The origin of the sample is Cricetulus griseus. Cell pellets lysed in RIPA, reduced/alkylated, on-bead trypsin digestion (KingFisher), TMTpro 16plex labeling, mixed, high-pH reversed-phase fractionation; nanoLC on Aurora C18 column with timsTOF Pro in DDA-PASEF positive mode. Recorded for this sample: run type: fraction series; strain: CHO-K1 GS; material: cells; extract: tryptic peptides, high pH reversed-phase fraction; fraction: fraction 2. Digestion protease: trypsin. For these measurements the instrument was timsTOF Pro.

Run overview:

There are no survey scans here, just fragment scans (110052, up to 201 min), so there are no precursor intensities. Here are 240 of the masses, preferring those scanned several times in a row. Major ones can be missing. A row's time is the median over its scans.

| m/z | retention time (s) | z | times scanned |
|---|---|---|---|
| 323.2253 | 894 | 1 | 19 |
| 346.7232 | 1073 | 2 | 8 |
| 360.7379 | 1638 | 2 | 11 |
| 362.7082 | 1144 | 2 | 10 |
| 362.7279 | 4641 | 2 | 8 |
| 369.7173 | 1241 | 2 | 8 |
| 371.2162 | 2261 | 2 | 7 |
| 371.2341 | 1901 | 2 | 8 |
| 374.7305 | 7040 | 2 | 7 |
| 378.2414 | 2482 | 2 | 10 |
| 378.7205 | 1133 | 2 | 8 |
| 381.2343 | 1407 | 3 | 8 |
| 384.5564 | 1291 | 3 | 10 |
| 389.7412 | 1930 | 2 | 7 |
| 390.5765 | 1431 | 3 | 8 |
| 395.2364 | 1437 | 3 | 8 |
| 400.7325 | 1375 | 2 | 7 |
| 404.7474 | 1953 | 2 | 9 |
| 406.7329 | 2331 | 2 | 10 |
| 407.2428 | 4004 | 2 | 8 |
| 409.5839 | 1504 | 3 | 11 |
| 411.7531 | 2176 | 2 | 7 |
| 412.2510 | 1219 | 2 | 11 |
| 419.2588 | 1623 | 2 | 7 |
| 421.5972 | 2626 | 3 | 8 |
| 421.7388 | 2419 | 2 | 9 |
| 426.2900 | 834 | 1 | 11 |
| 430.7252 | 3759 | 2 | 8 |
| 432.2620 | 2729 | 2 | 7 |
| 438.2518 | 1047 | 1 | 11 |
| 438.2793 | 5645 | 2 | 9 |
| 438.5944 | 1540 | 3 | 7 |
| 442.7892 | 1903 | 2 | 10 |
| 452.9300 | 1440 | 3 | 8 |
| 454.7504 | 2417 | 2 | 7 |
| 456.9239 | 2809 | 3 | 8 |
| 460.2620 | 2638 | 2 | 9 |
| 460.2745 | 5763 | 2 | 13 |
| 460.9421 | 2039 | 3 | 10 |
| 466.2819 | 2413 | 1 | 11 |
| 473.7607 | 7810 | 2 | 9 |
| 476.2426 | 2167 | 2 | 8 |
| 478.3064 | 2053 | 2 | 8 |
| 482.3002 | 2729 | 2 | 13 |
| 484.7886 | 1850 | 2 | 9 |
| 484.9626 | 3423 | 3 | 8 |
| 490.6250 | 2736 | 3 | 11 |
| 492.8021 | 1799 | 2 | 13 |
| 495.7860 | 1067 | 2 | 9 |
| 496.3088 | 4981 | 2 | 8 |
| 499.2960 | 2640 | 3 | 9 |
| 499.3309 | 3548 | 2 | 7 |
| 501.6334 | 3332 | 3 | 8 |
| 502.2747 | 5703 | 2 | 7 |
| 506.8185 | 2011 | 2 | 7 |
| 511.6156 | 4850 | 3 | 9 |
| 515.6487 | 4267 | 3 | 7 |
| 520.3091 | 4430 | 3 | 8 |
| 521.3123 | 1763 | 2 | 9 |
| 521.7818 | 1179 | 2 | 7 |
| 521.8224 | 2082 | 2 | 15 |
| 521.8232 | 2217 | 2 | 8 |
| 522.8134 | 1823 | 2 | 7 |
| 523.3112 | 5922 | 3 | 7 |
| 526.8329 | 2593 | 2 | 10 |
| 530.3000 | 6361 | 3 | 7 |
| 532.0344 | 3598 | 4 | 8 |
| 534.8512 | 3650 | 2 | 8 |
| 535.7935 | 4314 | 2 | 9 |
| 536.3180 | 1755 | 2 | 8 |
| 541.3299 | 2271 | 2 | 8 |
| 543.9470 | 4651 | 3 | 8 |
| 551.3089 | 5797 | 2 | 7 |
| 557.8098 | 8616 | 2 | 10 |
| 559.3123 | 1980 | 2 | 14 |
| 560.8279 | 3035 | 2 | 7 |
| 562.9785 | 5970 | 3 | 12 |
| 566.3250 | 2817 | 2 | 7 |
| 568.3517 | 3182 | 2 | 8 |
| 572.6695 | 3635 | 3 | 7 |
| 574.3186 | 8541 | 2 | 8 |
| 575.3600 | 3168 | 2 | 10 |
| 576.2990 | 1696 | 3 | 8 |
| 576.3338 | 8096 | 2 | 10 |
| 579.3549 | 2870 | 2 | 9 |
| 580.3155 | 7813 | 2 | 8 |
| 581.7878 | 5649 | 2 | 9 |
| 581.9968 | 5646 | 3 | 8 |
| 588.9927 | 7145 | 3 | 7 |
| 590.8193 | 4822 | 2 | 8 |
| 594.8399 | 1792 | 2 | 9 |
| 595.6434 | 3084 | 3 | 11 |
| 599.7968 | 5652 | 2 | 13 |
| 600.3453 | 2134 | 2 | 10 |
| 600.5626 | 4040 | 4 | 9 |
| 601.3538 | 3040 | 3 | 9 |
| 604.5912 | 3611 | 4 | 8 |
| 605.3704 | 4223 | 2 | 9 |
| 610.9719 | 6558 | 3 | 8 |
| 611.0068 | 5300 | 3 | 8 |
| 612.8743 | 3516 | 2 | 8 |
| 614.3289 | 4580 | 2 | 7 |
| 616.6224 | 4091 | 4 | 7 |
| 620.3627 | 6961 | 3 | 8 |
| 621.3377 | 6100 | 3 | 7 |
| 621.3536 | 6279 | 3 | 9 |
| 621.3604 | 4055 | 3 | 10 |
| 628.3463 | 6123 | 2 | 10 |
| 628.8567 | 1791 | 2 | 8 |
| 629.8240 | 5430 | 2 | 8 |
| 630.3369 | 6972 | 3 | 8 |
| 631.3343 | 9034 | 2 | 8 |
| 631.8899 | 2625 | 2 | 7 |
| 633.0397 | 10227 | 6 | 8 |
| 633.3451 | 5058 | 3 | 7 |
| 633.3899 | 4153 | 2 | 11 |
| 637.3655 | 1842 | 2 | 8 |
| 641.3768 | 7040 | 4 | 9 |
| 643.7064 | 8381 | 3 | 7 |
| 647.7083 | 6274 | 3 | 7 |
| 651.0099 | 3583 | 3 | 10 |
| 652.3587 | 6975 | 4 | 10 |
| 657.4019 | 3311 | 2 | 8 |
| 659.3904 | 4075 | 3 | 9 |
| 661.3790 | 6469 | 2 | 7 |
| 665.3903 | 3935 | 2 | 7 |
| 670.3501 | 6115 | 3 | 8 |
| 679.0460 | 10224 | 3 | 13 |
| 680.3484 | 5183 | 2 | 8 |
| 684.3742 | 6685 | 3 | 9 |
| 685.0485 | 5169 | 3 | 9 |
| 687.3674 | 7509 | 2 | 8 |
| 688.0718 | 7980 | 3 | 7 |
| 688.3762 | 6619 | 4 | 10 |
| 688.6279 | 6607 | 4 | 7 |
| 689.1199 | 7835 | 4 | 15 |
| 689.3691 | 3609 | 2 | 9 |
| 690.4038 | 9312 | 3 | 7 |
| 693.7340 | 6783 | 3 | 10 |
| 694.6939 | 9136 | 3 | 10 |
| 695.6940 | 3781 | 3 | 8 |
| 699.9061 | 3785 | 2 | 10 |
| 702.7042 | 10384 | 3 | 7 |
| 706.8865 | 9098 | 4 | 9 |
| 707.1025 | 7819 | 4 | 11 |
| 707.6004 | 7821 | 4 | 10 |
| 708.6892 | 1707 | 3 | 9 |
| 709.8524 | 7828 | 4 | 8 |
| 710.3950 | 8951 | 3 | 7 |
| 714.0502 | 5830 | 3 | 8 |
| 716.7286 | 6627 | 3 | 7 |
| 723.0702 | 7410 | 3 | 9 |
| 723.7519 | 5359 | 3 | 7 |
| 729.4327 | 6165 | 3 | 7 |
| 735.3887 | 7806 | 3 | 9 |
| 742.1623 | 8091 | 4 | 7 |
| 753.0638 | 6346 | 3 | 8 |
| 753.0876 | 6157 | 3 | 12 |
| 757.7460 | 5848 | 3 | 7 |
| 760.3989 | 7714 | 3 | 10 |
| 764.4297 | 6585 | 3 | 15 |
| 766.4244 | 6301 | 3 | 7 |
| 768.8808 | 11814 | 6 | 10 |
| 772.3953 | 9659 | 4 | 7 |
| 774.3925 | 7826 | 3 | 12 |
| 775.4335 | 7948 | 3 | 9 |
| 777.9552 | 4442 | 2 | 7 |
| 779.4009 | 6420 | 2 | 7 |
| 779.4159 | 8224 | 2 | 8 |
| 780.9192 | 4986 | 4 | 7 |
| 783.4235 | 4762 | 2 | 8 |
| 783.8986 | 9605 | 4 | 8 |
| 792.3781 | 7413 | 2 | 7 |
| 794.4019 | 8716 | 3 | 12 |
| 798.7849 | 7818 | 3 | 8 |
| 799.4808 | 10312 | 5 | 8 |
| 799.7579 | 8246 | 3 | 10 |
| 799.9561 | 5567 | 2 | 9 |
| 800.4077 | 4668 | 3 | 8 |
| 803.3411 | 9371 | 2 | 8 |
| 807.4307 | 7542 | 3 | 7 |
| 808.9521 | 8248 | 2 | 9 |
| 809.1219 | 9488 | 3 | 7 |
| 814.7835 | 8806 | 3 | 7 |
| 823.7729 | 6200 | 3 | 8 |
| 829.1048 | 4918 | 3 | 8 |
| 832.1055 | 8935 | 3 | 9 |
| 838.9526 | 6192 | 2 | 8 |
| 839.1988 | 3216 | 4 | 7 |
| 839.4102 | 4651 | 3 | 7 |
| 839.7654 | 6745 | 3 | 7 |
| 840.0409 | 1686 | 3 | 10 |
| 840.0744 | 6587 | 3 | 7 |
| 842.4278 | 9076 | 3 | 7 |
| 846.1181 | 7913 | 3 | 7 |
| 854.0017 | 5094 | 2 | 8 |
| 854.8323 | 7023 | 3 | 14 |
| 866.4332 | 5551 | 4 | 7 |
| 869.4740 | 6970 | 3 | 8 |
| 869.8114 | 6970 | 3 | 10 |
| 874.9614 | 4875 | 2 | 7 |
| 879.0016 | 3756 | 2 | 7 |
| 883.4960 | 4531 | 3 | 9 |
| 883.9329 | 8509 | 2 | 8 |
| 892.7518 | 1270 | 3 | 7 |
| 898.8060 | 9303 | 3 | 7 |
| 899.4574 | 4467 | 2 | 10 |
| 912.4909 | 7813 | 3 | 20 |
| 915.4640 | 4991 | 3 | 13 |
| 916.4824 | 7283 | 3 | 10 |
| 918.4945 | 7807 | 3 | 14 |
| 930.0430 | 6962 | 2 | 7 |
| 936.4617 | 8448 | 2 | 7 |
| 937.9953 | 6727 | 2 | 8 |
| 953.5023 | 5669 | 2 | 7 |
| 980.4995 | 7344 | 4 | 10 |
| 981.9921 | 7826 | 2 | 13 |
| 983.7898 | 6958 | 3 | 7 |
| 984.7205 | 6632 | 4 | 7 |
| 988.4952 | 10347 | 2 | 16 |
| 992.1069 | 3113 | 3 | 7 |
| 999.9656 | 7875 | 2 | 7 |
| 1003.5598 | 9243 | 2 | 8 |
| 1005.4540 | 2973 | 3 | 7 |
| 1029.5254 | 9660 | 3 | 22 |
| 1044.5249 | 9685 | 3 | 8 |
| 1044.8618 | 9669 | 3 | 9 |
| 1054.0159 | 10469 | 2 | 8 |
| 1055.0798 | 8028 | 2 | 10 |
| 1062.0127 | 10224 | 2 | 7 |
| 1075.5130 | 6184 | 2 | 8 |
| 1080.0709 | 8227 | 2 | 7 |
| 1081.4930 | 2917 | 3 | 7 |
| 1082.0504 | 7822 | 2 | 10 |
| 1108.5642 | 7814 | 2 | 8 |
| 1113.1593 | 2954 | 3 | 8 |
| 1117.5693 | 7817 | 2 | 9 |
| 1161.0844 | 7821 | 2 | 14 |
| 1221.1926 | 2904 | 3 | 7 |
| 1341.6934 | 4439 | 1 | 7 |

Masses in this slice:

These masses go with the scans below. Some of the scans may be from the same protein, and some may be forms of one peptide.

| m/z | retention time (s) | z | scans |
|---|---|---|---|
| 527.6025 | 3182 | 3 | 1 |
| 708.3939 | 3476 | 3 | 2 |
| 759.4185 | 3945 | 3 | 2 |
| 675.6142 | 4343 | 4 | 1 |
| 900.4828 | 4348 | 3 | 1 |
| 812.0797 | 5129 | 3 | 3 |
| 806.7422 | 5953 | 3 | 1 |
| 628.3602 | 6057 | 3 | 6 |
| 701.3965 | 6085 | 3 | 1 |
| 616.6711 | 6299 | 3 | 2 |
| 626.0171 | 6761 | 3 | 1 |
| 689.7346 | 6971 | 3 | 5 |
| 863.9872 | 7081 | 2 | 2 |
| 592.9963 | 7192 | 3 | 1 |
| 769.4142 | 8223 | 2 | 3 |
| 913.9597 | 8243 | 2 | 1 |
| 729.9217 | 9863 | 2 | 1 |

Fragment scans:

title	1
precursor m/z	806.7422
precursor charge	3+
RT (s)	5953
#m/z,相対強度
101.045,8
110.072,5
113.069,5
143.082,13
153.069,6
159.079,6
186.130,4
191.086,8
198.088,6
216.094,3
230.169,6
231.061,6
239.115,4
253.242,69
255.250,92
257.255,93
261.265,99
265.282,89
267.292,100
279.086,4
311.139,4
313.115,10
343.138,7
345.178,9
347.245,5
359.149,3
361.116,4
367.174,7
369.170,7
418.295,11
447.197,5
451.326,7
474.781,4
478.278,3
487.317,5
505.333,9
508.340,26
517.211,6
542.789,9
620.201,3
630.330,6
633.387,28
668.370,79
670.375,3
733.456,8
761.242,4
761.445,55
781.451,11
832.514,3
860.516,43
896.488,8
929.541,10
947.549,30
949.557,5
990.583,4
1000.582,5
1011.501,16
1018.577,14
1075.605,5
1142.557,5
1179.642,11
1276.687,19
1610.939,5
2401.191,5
Hits:
  [TMTpro]-ISQQVSAGNSMDDIC[Carbamidomethyl]GK[TMTpro] [almost certain, 99%]
Assigned peaks:
ion	m/z
y3	668.370
b4	761.445
b5	860.516
b6	947.549
b3	633.387
y2	508.340
b10	1276.687
y6	1011.501
b7	1018.577
b1	418.295
y4	781.451
b6-18	929.541
b2	505.333
a4	733.456
y5	896.488
y1	451.326
y7	1142.557
b8	1075.605
b2-18	487.317
b7-18	1000.582
a7	990.583
a5	832.514

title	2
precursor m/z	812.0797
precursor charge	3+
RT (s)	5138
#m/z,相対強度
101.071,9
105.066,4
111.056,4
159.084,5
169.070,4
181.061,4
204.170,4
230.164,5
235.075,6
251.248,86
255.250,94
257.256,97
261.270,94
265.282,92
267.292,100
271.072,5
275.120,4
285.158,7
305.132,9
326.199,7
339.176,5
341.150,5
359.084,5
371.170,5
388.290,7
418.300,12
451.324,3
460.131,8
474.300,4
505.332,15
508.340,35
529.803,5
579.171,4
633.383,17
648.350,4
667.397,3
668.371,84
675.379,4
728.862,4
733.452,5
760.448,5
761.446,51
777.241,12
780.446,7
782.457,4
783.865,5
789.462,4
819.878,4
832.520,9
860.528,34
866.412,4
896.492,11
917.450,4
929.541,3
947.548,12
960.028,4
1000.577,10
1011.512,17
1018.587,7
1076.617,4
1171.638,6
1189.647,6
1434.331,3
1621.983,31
Against scan 1, this peptide measures about 16.01 Da heavier. Recurring here: that scan's b5, b6, b7, y1, y2, y3, y5 and y6.
Hits:
  [TMTpro]-ISQQVSAGNSM[Oxidation]DDIC[Carbamidomethyl]GK[TMTpro] [almost certain, 99%]
Assigned peaks:
ion	m/z
y3	668.371
b4	761.446
y2	508.340
b5	860.528
y6	1011.512
b3	633.383
b2	505.332
b1	418.300
b6	947.548
y5	896.492
b7-18	1000.577
a5	832.520
immonium Q	101.071
b7	1018.587
b9	1189.647
b9-18	1171.638
a4	733.452
b6-18	929.541
y1	451.324

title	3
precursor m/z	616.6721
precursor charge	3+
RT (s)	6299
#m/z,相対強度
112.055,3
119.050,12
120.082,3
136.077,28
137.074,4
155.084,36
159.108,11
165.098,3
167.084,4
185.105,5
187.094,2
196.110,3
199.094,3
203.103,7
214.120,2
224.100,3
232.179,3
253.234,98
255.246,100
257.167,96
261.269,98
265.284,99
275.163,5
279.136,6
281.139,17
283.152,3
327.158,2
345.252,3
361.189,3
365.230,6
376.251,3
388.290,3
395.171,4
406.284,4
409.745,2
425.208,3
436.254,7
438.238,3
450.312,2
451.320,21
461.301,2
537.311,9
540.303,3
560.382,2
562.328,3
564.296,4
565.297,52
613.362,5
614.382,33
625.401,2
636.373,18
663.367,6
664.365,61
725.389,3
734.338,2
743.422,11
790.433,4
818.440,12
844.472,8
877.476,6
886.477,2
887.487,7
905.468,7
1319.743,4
Hits:
  [TMTpro]-MEVPGSVTEYK[TMTpro] [almost certain, 99%]
Assigned peaks:
ion	m/z
b3	664.365
b2	565.297
y2	614.382
immonium Y	136.077
y1	451.320
a3	636.373
b5	818.440
y3	743.422
y4	844.472
b1	436.254
b6	905.468
a6	877.476

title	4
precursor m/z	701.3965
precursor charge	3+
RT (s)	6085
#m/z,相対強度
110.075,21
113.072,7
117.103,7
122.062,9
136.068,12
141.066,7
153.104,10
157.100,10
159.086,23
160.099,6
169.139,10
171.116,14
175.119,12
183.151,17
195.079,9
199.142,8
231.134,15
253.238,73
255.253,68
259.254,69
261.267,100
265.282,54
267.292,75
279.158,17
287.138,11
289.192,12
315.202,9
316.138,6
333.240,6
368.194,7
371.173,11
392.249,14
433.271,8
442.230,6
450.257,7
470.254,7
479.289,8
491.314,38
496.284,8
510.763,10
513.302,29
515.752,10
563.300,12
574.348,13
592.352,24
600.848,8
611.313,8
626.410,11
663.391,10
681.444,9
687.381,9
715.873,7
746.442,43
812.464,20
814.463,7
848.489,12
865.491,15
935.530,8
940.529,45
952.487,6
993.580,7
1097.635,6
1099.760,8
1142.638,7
Hits:
  [TMTpro]-SVTATTPTVQGEIPLQR [almost certain, 99%]
Assigned peaks:
ion	m/z
y8	940.529
b5-18	746.442
b2	491.314
b3	592.352
y7	812.464
b6	865.491
b1	392.249
b3-18	574.348
y1	175.119
y5	626.410
b4	663.391
y4-17	496.284

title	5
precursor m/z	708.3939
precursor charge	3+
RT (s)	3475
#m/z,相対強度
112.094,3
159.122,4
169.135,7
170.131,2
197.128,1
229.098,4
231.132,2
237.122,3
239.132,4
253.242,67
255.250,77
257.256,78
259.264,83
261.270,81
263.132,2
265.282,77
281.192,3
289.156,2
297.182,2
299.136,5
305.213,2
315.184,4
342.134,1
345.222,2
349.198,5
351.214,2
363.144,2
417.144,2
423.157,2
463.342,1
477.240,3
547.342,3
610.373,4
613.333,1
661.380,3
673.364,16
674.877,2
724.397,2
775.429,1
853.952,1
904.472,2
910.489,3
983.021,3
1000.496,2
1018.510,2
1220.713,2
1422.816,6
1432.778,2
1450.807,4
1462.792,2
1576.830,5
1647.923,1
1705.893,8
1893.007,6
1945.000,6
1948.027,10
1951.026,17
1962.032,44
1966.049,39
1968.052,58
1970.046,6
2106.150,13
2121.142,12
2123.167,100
Hits:
  [TMTpro]-LENNENK[TMTpro]PVTNSR [highly likely, 90%]
Assigned peaks:
ion	m/z
precursor	2123.167
y6	673.364
y12	1705.893
a7	1422.816
y11	1576.830
b7	1450.807
b2	547.342
y4	477.240
b3	661.380
b5	904.472
y10	1462.792
b7-18	1432.778
y9(2+)	674.877
b6-18	1000.496
b6	1018.510
cleaved tag	305.213
b4	775.429

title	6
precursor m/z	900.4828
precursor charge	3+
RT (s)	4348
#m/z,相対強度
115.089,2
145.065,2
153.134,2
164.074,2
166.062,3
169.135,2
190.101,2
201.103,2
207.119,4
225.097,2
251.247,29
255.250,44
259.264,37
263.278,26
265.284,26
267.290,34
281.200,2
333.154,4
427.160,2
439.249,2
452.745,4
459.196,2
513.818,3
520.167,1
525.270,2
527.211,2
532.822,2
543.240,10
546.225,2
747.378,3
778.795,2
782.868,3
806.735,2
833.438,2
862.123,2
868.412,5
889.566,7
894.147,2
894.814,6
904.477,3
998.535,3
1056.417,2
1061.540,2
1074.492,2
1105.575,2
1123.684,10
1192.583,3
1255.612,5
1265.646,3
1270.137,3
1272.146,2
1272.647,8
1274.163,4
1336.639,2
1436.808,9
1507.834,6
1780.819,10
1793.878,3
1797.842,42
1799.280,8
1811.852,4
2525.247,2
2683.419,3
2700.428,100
Hits:
  [TMTpro]-GAGQSQAGSGSAPSEPHPVLEK[TMTpro] [highly likely, 85%]
Assigned peaks:
ion	m/z
y7	1123.684
y10	1436.808
y5	889.566
y11	1507.834
precursor-17(3+)	894.814
b11	1192.583
b7	904.477
y6(2+)	513.818
b6	833.438
b10	1105.575

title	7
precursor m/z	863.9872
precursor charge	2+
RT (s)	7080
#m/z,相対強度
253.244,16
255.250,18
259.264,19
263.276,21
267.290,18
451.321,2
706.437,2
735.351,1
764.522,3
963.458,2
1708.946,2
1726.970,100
Hits:
  [TMTpro]-GDEELDSLIK[TMTpro] [highly likely, 90%]
Assigned peaks:
ion	m/z
precursor	1726.970
y4	764.522
y1	451.321
b6	963.458
b4	735.351

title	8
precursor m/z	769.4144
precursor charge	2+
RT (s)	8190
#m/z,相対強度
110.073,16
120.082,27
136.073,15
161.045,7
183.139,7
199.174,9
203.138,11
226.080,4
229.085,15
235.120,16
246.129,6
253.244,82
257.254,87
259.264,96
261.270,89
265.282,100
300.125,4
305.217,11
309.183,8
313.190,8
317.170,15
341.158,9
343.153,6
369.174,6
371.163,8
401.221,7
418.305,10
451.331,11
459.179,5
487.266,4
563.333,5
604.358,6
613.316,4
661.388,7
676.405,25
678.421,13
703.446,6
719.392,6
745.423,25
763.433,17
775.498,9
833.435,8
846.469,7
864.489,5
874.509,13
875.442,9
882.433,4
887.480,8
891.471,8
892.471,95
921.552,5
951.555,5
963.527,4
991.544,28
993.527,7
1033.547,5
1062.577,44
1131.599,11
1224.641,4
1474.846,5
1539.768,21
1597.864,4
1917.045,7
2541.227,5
Hits:
  [TMTpro]-IGSNSEVAC[Carbamidomethyl]LLA [almost certain, 99%]
Assigned peaks:
ion	m/z
b6	892.471
b8	1062.577
b7	991.544
b4	676.405
b5-18	745.423
b5	763.433
y2	203.138
cleaved tag	305.217
b1	418.305
b6-17	875.442

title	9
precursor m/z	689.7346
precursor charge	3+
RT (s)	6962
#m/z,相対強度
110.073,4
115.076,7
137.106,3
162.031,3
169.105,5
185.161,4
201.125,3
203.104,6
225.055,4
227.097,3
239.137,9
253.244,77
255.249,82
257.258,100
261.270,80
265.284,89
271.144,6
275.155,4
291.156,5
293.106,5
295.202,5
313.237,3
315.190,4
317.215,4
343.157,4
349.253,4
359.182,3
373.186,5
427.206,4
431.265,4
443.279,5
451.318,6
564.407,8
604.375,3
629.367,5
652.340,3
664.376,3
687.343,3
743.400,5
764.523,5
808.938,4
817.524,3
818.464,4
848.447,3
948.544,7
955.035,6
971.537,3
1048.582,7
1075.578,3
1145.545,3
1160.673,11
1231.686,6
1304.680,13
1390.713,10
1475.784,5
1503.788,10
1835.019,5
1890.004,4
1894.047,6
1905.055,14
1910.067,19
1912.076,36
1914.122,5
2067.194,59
Hits: none found

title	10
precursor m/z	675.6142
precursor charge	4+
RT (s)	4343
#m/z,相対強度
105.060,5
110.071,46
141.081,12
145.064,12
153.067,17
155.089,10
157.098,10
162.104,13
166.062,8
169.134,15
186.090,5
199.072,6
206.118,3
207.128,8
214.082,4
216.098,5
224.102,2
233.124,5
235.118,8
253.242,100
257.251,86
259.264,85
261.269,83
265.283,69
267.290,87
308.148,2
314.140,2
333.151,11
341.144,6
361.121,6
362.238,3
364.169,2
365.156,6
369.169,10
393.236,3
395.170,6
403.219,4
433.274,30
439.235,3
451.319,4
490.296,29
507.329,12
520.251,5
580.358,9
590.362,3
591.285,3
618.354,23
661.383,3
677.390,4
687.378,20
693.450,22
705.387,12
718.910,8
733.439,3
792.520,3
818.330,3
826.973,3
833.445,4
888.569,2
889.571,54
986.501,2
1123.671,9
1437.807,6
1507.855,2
The same neutral mass as scan 6, in a different charge state and at about the same time. Shared peaks include that scan's b6, y5, y7 and y11.
Hits:
  [TMTpro]-GAGQSQAGSGSAPSEPHPVLEK[TMTpro] [almost certain, 99%]
Assigned peaks:
ion	m/z
y5	889.571
immonium H	110.071
b2	433.274
b3	490.296
b4	618.354
y3	693.450
b5-18	687.378
b5	705.387
y2	580.358
y7	1123.671
y10(2+)	718.910
int AGS	216.098
b6	833.445
y1	451.319
a5	677.390
a4	590.362
y9-18(2+)	661.383
b1	362.238
y4	792.520
y11	1507.855

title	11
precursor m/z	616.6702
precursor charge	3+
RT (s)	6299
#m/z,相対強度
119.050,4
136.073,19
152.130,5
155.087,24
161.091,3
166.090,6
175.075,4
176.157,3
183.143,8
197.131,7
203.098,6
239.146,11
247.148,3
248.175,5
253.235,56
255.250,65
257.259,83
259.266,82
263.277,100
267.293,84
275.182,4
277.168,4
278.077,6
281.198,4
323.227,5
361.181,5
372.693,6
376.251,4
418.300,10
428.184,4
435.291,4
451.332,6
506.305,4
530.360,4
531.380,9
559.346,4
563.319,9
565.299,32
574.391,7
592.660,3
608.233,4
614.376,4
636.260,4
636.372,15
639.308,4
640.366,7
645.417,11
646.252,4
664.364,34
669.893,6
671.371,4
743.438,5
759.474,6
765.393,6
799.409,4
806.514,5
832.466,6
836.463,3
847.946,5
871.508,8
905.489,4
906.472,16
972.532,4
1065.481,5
The same precursor as scan 3 and at about the same time. Shared peaks include that scan's b2, b3, b6, y2 and y3.
Hits:
  [TMTpro]-MEVPGSVTEYK[TMTpro] [highly likely, 90%]
Assigned peaks:
ion	m/z
b3	664.364
b2	565.299
immonium Y	136.073
a3	636.372
y3	743.438
b6	905.489
y2	614.376

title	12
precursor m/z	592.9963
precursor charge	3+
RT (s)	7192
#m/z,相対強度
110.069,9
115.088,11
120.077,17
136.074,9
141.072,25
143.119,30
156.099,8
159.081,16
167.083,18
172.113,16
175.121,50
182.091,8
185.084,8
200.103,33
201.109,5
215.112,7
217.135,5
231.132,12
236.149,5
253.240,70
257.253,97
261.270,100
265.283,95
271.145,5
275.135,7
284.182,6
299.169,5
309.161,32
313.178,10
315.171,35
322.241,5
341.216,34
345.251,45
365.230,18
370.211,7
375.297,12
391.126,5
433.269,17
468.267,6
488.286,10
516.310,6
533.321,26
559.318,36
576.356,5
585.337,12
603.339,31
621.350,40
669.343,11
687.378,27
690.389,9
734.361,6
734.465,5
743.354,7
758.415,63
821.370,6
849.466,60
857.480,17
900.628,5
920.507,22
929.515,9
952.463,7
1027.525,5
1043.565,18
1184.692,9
Hits:
  [TMTpro]-QTSLDAVAQAVVDR [almost certain, 99%]
Assigned peaks:
ion	m/z
y7	758.415
b5	849.466
y1	175.121
b3	621.350
y5	559.318
b3-18	603.339
y6	687.378
b6	920.507
y10	1043.565
y8	857.480
b1	433.269
y4	488.286
int AVAQ	370.211
b2-18	516.310
int VAQ	299.169

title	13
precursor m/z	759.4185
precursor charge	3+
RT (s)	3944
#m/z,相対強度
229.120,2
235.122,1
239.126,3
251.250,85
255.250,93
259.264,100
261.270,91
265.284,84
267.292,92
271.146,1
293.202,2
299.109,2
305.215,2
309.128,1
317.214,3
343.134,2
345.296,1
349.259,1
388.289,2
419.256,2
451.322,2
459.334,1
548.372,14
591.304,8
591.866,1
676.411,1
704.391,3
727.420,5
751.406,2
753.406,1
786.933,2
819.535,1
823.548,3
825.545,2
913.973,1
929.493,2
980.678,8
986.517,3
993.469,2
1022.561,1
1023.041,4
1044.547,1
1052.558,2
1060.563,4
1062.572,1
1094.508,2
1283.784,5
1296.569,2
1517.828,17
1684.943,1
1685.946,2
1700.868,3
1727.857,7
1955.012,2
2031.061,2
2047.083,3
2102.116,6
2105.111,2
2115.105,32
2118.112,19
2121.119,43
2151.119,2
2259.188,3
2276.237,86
Hits:
  [TMTpro]-NGDIC[Carbamidomethyl]ETSDK[TMTpro]PK[TMTpro] [highly likely, 90%]
Assigned peaks:
ion	m/z
precursor	2276.237
y2	548.372
b3	591.304
y3	980.678
y6	1283.784
b4	704.391
b6	993.469
cleaved tag	305.215
y1	451.322
b9	1296.569
y9	1685.946
b1	419.256
y11(2+)	929.493
y8(2+)	786.933
b7	1094.508
y5(2+)	591.866
precursor-18(3+)	753.406

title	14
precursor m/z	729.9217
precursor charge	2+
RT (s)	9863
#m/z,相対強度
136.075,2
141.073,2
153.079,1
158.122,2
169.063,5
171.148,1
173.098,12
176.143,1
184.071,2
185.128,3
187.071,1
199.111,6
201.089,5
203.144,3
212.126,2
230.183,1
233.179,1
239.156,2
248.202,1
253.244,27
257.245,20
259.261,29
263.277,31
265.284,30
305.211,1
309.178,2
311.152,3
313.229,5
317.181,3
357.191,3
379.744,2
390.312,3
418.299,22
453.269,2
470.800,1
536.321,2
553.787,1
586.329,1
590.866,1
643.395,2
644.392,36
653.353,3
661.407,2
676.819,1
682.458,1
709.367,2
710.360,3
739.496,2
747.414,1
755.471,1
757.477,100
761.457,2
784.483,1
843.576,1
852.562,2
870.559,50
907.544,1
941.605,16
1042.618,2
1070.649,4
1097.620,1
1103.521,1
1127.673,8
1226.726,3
Hits: unassigned

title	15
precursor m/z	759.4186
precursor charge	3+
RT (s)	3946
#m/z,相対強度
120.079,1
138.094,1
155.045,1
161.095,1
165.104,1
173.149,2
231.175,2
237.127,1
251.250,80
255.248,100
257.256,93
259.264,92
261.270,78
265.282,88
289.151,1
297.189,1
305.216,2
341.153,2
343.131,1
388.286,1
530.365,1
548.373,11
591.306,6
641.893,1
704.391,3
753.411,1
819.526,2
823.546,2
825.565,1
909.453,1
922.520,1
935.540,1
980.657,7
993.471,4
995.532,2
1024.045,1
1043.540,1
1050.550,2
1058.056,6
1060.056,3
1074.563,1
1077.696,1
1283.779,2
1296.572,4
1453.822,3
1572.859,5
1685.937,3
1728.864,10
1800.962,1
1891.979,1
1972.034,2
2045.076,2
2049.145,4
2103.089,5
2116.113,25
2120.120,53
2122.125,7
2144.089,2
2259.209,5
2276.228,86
The same precursor as scan 13 and at about the same time. Recurring here: scan 13's b3, b4, b6, b9, y2, y6 and y9.
Hits:
  [TMTpro]-NGDIC[Carbamidomethyl]ETSDK[TMTpro]PK[TMTpro] [highly likely, 90%]
Assigned peaks:
ion	m/z
precursor	2276.228
y2	548.373
b10	1728.864
b3	591.306
y8	1572.859
b9	1296.572
b6	993.471
b4	704.391
y9	1685.937
y6	1283.779
cleaved tag	305.216
precursor-18(3+)	753.411
y10	1800.962
y4-18	1077.696
y2-18	530.365

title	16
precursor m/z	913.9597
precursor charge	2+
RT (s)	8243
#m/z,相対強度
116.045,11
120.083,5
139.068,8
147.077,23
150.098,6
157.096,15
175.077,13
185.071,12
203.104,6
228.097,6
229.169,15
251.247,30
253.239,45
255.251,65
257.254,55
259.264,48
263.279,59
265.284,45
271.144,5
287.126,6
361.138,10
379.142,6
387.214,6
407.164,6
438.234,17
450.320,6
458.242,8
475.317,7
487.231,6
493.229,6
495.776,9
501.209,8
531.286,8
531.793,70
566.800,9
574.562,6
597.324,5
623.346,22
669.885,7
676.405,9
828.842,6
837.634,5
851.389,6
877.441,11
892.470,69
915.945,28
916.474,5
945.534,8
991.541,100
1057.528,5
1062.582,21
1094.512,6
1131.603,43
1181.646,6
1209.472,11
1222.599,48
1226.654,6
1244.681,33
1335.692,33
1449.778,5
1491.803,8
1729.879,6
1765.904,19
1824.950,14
Against scan 8, this peptide measures about 289.09 Da heavier. Recurring here: scan 8's b4, b6, b7 and b8.
Hits:
  [TMTpro]-IGSNSEVAC[Carbamidomethyl]LLASSD [almost certain, 99%]
Assigned peaks:
ion	m/z
b7	991.541
b6	892.470
b9	1222.599
b10	1335.692
b8	1062.582
y4-18	361.138
b4	676.405
int AC[Carbamidomethyl]LL	458.242
b2	475.317
y4	379.142

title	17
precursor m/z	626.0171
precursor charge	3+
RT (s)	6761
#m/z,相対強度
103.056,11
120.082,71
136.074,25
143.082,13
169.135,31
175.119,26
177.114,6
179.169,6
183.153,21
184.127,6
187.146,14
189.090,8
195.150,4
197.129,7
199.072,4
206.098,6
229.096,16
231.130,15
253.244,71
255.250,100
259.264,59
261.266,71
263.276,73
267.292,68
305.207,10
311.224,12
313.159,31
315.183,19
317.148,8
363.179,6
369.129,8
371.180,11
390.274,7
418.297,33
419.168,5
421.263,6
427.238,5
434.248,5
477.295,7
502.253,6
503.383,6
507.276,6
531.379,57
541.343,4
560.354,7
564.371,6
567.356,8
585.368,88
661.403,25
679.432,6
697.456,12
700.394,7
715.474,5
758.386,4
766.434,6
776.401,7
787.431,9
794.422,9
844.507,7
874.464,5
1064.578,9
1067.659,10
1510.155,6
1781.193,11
Hits:
  [TMTpro]-LLPSEGTSSDPVTLR [almost certain, 99%]
Assigned peaks:
ion	m/z
y5	585.368
b2	531.379
b1	418.297
y1	175.119
b4-18	697.456
y7	787.431
y5-18	567.356
b5	844.507
y6	700.394
a2	503.383
y8	874.464
b4	715.474

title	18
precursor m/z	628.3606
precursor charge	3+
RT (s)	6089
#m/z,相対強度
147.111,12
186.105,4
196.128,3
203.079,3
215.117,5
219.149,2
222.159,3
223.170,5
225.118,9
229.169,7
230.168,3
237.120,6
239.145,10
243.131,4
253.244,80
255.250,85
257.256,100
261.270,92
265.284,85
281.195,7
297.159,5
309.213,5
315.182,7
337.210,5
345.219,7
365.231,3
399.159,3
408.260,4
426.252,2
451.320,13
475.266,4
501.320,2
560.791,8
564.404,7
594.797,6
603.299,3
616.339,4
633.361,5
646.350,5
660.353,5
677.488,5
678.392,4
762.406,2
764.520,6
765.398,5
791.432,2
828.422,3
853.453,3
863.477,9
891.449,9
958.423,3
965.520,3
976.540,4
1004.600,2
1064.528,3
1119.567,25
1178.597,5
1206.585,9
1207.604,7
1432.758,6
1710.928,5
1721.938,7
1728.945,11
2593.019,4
Compared with scan 7, the neutral mass is about 156.10 Da heavier. Recurring here: that scan's y1 and y4. Moved by the same mass: scan 7's b4 to 891.449 (b5 here), b6 to 1119.567 (b7 here).
Hits:
  [TMTpro]-RGDEELDSLIK[TMTpro] [highly likely, 90%]
Assigned peaks:
ion	m/z
b7	1119.567
y1	451.320
b8	1206.585
b5	891.449
y2	564.404
b8-18(2+)	594.797
y4	764.520
b10	1432.758
a8	1178.597
y3	677.488
b3	633.361
b3-17	616.339
b4	762.406

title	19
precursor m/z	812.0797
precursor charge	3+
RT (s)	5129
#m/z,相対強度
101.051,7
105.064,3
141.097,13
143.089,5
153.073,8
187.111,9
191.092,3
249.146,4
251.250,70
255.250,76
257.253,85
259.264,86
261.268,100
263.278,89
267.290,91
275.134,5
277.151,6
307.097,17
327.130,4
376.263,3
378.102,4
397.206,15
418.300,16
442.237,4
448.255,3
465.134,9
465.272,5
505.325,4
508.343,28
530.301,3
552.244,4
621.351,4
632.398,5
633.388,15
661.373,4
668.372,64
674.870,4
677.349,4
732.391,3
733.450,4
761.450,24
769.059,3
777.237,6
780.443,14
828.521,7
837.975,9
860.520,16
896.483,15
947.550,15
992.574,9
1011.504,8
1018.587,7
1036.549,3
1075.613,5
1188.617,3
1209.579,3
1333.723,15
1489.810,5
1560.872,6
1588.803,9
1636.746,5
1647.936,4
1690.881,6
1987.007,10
Same precursor as scan 2 and at about the same time. The peaks in common include scan 2's b4, b5, b6, b7, y2, y3, y5 and y6.
Hits:
  [TMTpro]-ISQQVSAGNSM[Oxidation]DDIC[Carbamidomethyl]GK[TMTpro] [almost certain, 99%]
Assigned peaks:
ion	m/z
y3	668.372
y2	508.343
b4	761.450
b5	860.520
b1	418.300
b3	633.388
y5	896.483
b6	947.550
y6	1011.504
b7	1018.587
b13-17	1636.746
b8	1075.613
b2	505.325
a4	733.450

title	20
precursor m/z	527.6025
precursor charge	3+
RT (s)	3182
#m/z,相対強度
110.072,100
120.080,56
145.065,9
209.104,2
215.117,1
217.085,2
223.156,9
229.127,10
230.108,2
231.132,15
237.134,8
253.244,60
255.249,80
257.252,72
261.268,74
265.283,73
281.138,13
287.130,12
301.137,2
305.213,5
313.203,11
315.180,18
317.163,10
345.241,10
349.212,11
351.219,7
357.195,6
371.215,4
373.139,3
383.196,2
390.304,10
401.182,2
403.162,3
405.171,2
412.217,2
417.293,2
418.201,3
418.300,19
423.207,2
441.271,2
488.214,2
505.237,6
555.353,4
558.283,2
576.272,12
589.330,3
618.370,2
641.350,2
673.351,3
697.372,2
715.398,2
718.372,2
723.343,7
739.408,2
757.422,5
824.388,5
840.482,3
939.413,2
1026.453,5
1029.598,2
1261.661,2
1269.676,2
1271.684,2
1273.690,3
Hits:
  [TMTpro]-IHSDTFASGGER [almost certain, 99%]
Assigned peaks:
ion	m/z
immonium H	110.072
immonium F	120.080
b1	418.300
y6	576.272
y2-17	287.130
a1	390.304
y7	723.343
y5	505.237
y8	824.388
b4	757.422
cleaved tag	305.213
y10	1026.453
b2	555.353
y4	418.201
y4-17	401.182
y9	939.413
y5-17	488.214
b4-18	739.408

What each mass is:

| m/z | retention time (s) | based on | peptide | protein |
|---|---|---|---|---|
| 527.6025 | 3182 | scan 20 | [TMTpro]-IHSDTFASGGER | Tab1 |
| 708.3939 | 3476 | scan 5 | [TMTpro]-LENNENK[TMTpro]PVTNSR | Ythdf2 |
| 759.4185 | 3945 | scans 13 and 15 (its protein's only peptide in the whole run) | [TMTpro]-NGDIC[Carbamidomethyl]ETSDK[TMTpro]PK[TMTpro] | Survival motor neuron protein (A0A8C2MJF9) (rests on one peptide) |
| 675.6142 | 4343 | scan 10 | [TMTpro]-GAGQSQAGSGSAPSEPHPVLEK[TMTpro] | Ythdf2 |
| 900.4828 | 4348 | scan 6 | [TMTpro]-GAGQSQAGSGSAPSEPHPVLEK[TMTpro] | Ythdf2 |
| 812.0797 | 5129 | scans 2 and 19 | [TMTpro]-ISQQVSAGNSM[Oxidation]DDIC[Carbamidomethyl]GK[TMTpro] | Mpi |
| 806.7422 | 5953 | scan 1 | [TMTpro]-ISQQVSAGNSMDDIC[Carbamidomethyl]GK[TMTpro] | Mpi |
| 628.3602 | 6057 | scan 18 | [TMTpro]-RGDEELDSLIK[TMTpro] | Histone H2A (A0A061IIJ6) |
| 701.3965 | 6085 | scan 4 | [TMTpro]-SVTATTPTVQGEIPLQR | Mpi |
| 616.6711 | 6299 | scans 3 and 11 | [TMTpro]-MEVPGSVTEYK[TMTpro] | Mpi |
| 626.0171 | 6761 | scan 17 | [TMTpro]-LLPSEGTSSDPVTLR | Amfr |
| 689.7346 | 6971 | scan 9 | unlabelled | - |
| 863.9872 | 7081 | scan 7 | [TMTpro]-GDEELDSLIK[TMTpro] | Histone H2A (A0A061IIJ6) |
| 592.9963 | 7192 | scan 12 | [TMTpro]-QTSLDAVAQAVVDR | Tab1 |
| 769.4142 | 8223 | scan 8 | [TMTpro]-IGSNSEVAC[Carbamidomethyl]LLA | Mpi |
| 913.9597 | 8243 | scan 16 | [TMTpro]-IGSNSEVAC[Carbamidomethyl]LLASSD | Mpi |
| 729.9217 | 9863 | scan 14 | unlabelled | - |

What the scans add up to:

- Scans 1, 2, 3, 4, 8, 11, 16 and 19: 5 peptides of Mannose-6-phosphate isomerase (Mpi, G3I837). These scans cover residues 21-35, 220-236, 350-360 and 376-392 of its 423 residues.
- Scans 5, 6 and 10: 2 peptides of YTH domain-containing family protein (Ythdf2, A0A8C2MBW3). These scans cover residues 370-391 and 515-527 of its 579 residues.
- Scans 7 and 18: 2 peptides of Histone H2A (H671_1g3099, A0A061IIJ6). These scans cover residues 101-111 of its 137 residues.
- Scans 12 and 20: 2 peptides of TGF-beta-activated kinase 1 and MAP3K7-binding protein 1 (Tab1, A0A3L7I552). These scans cover residues 320-333 and 337-348 of its 502 residues.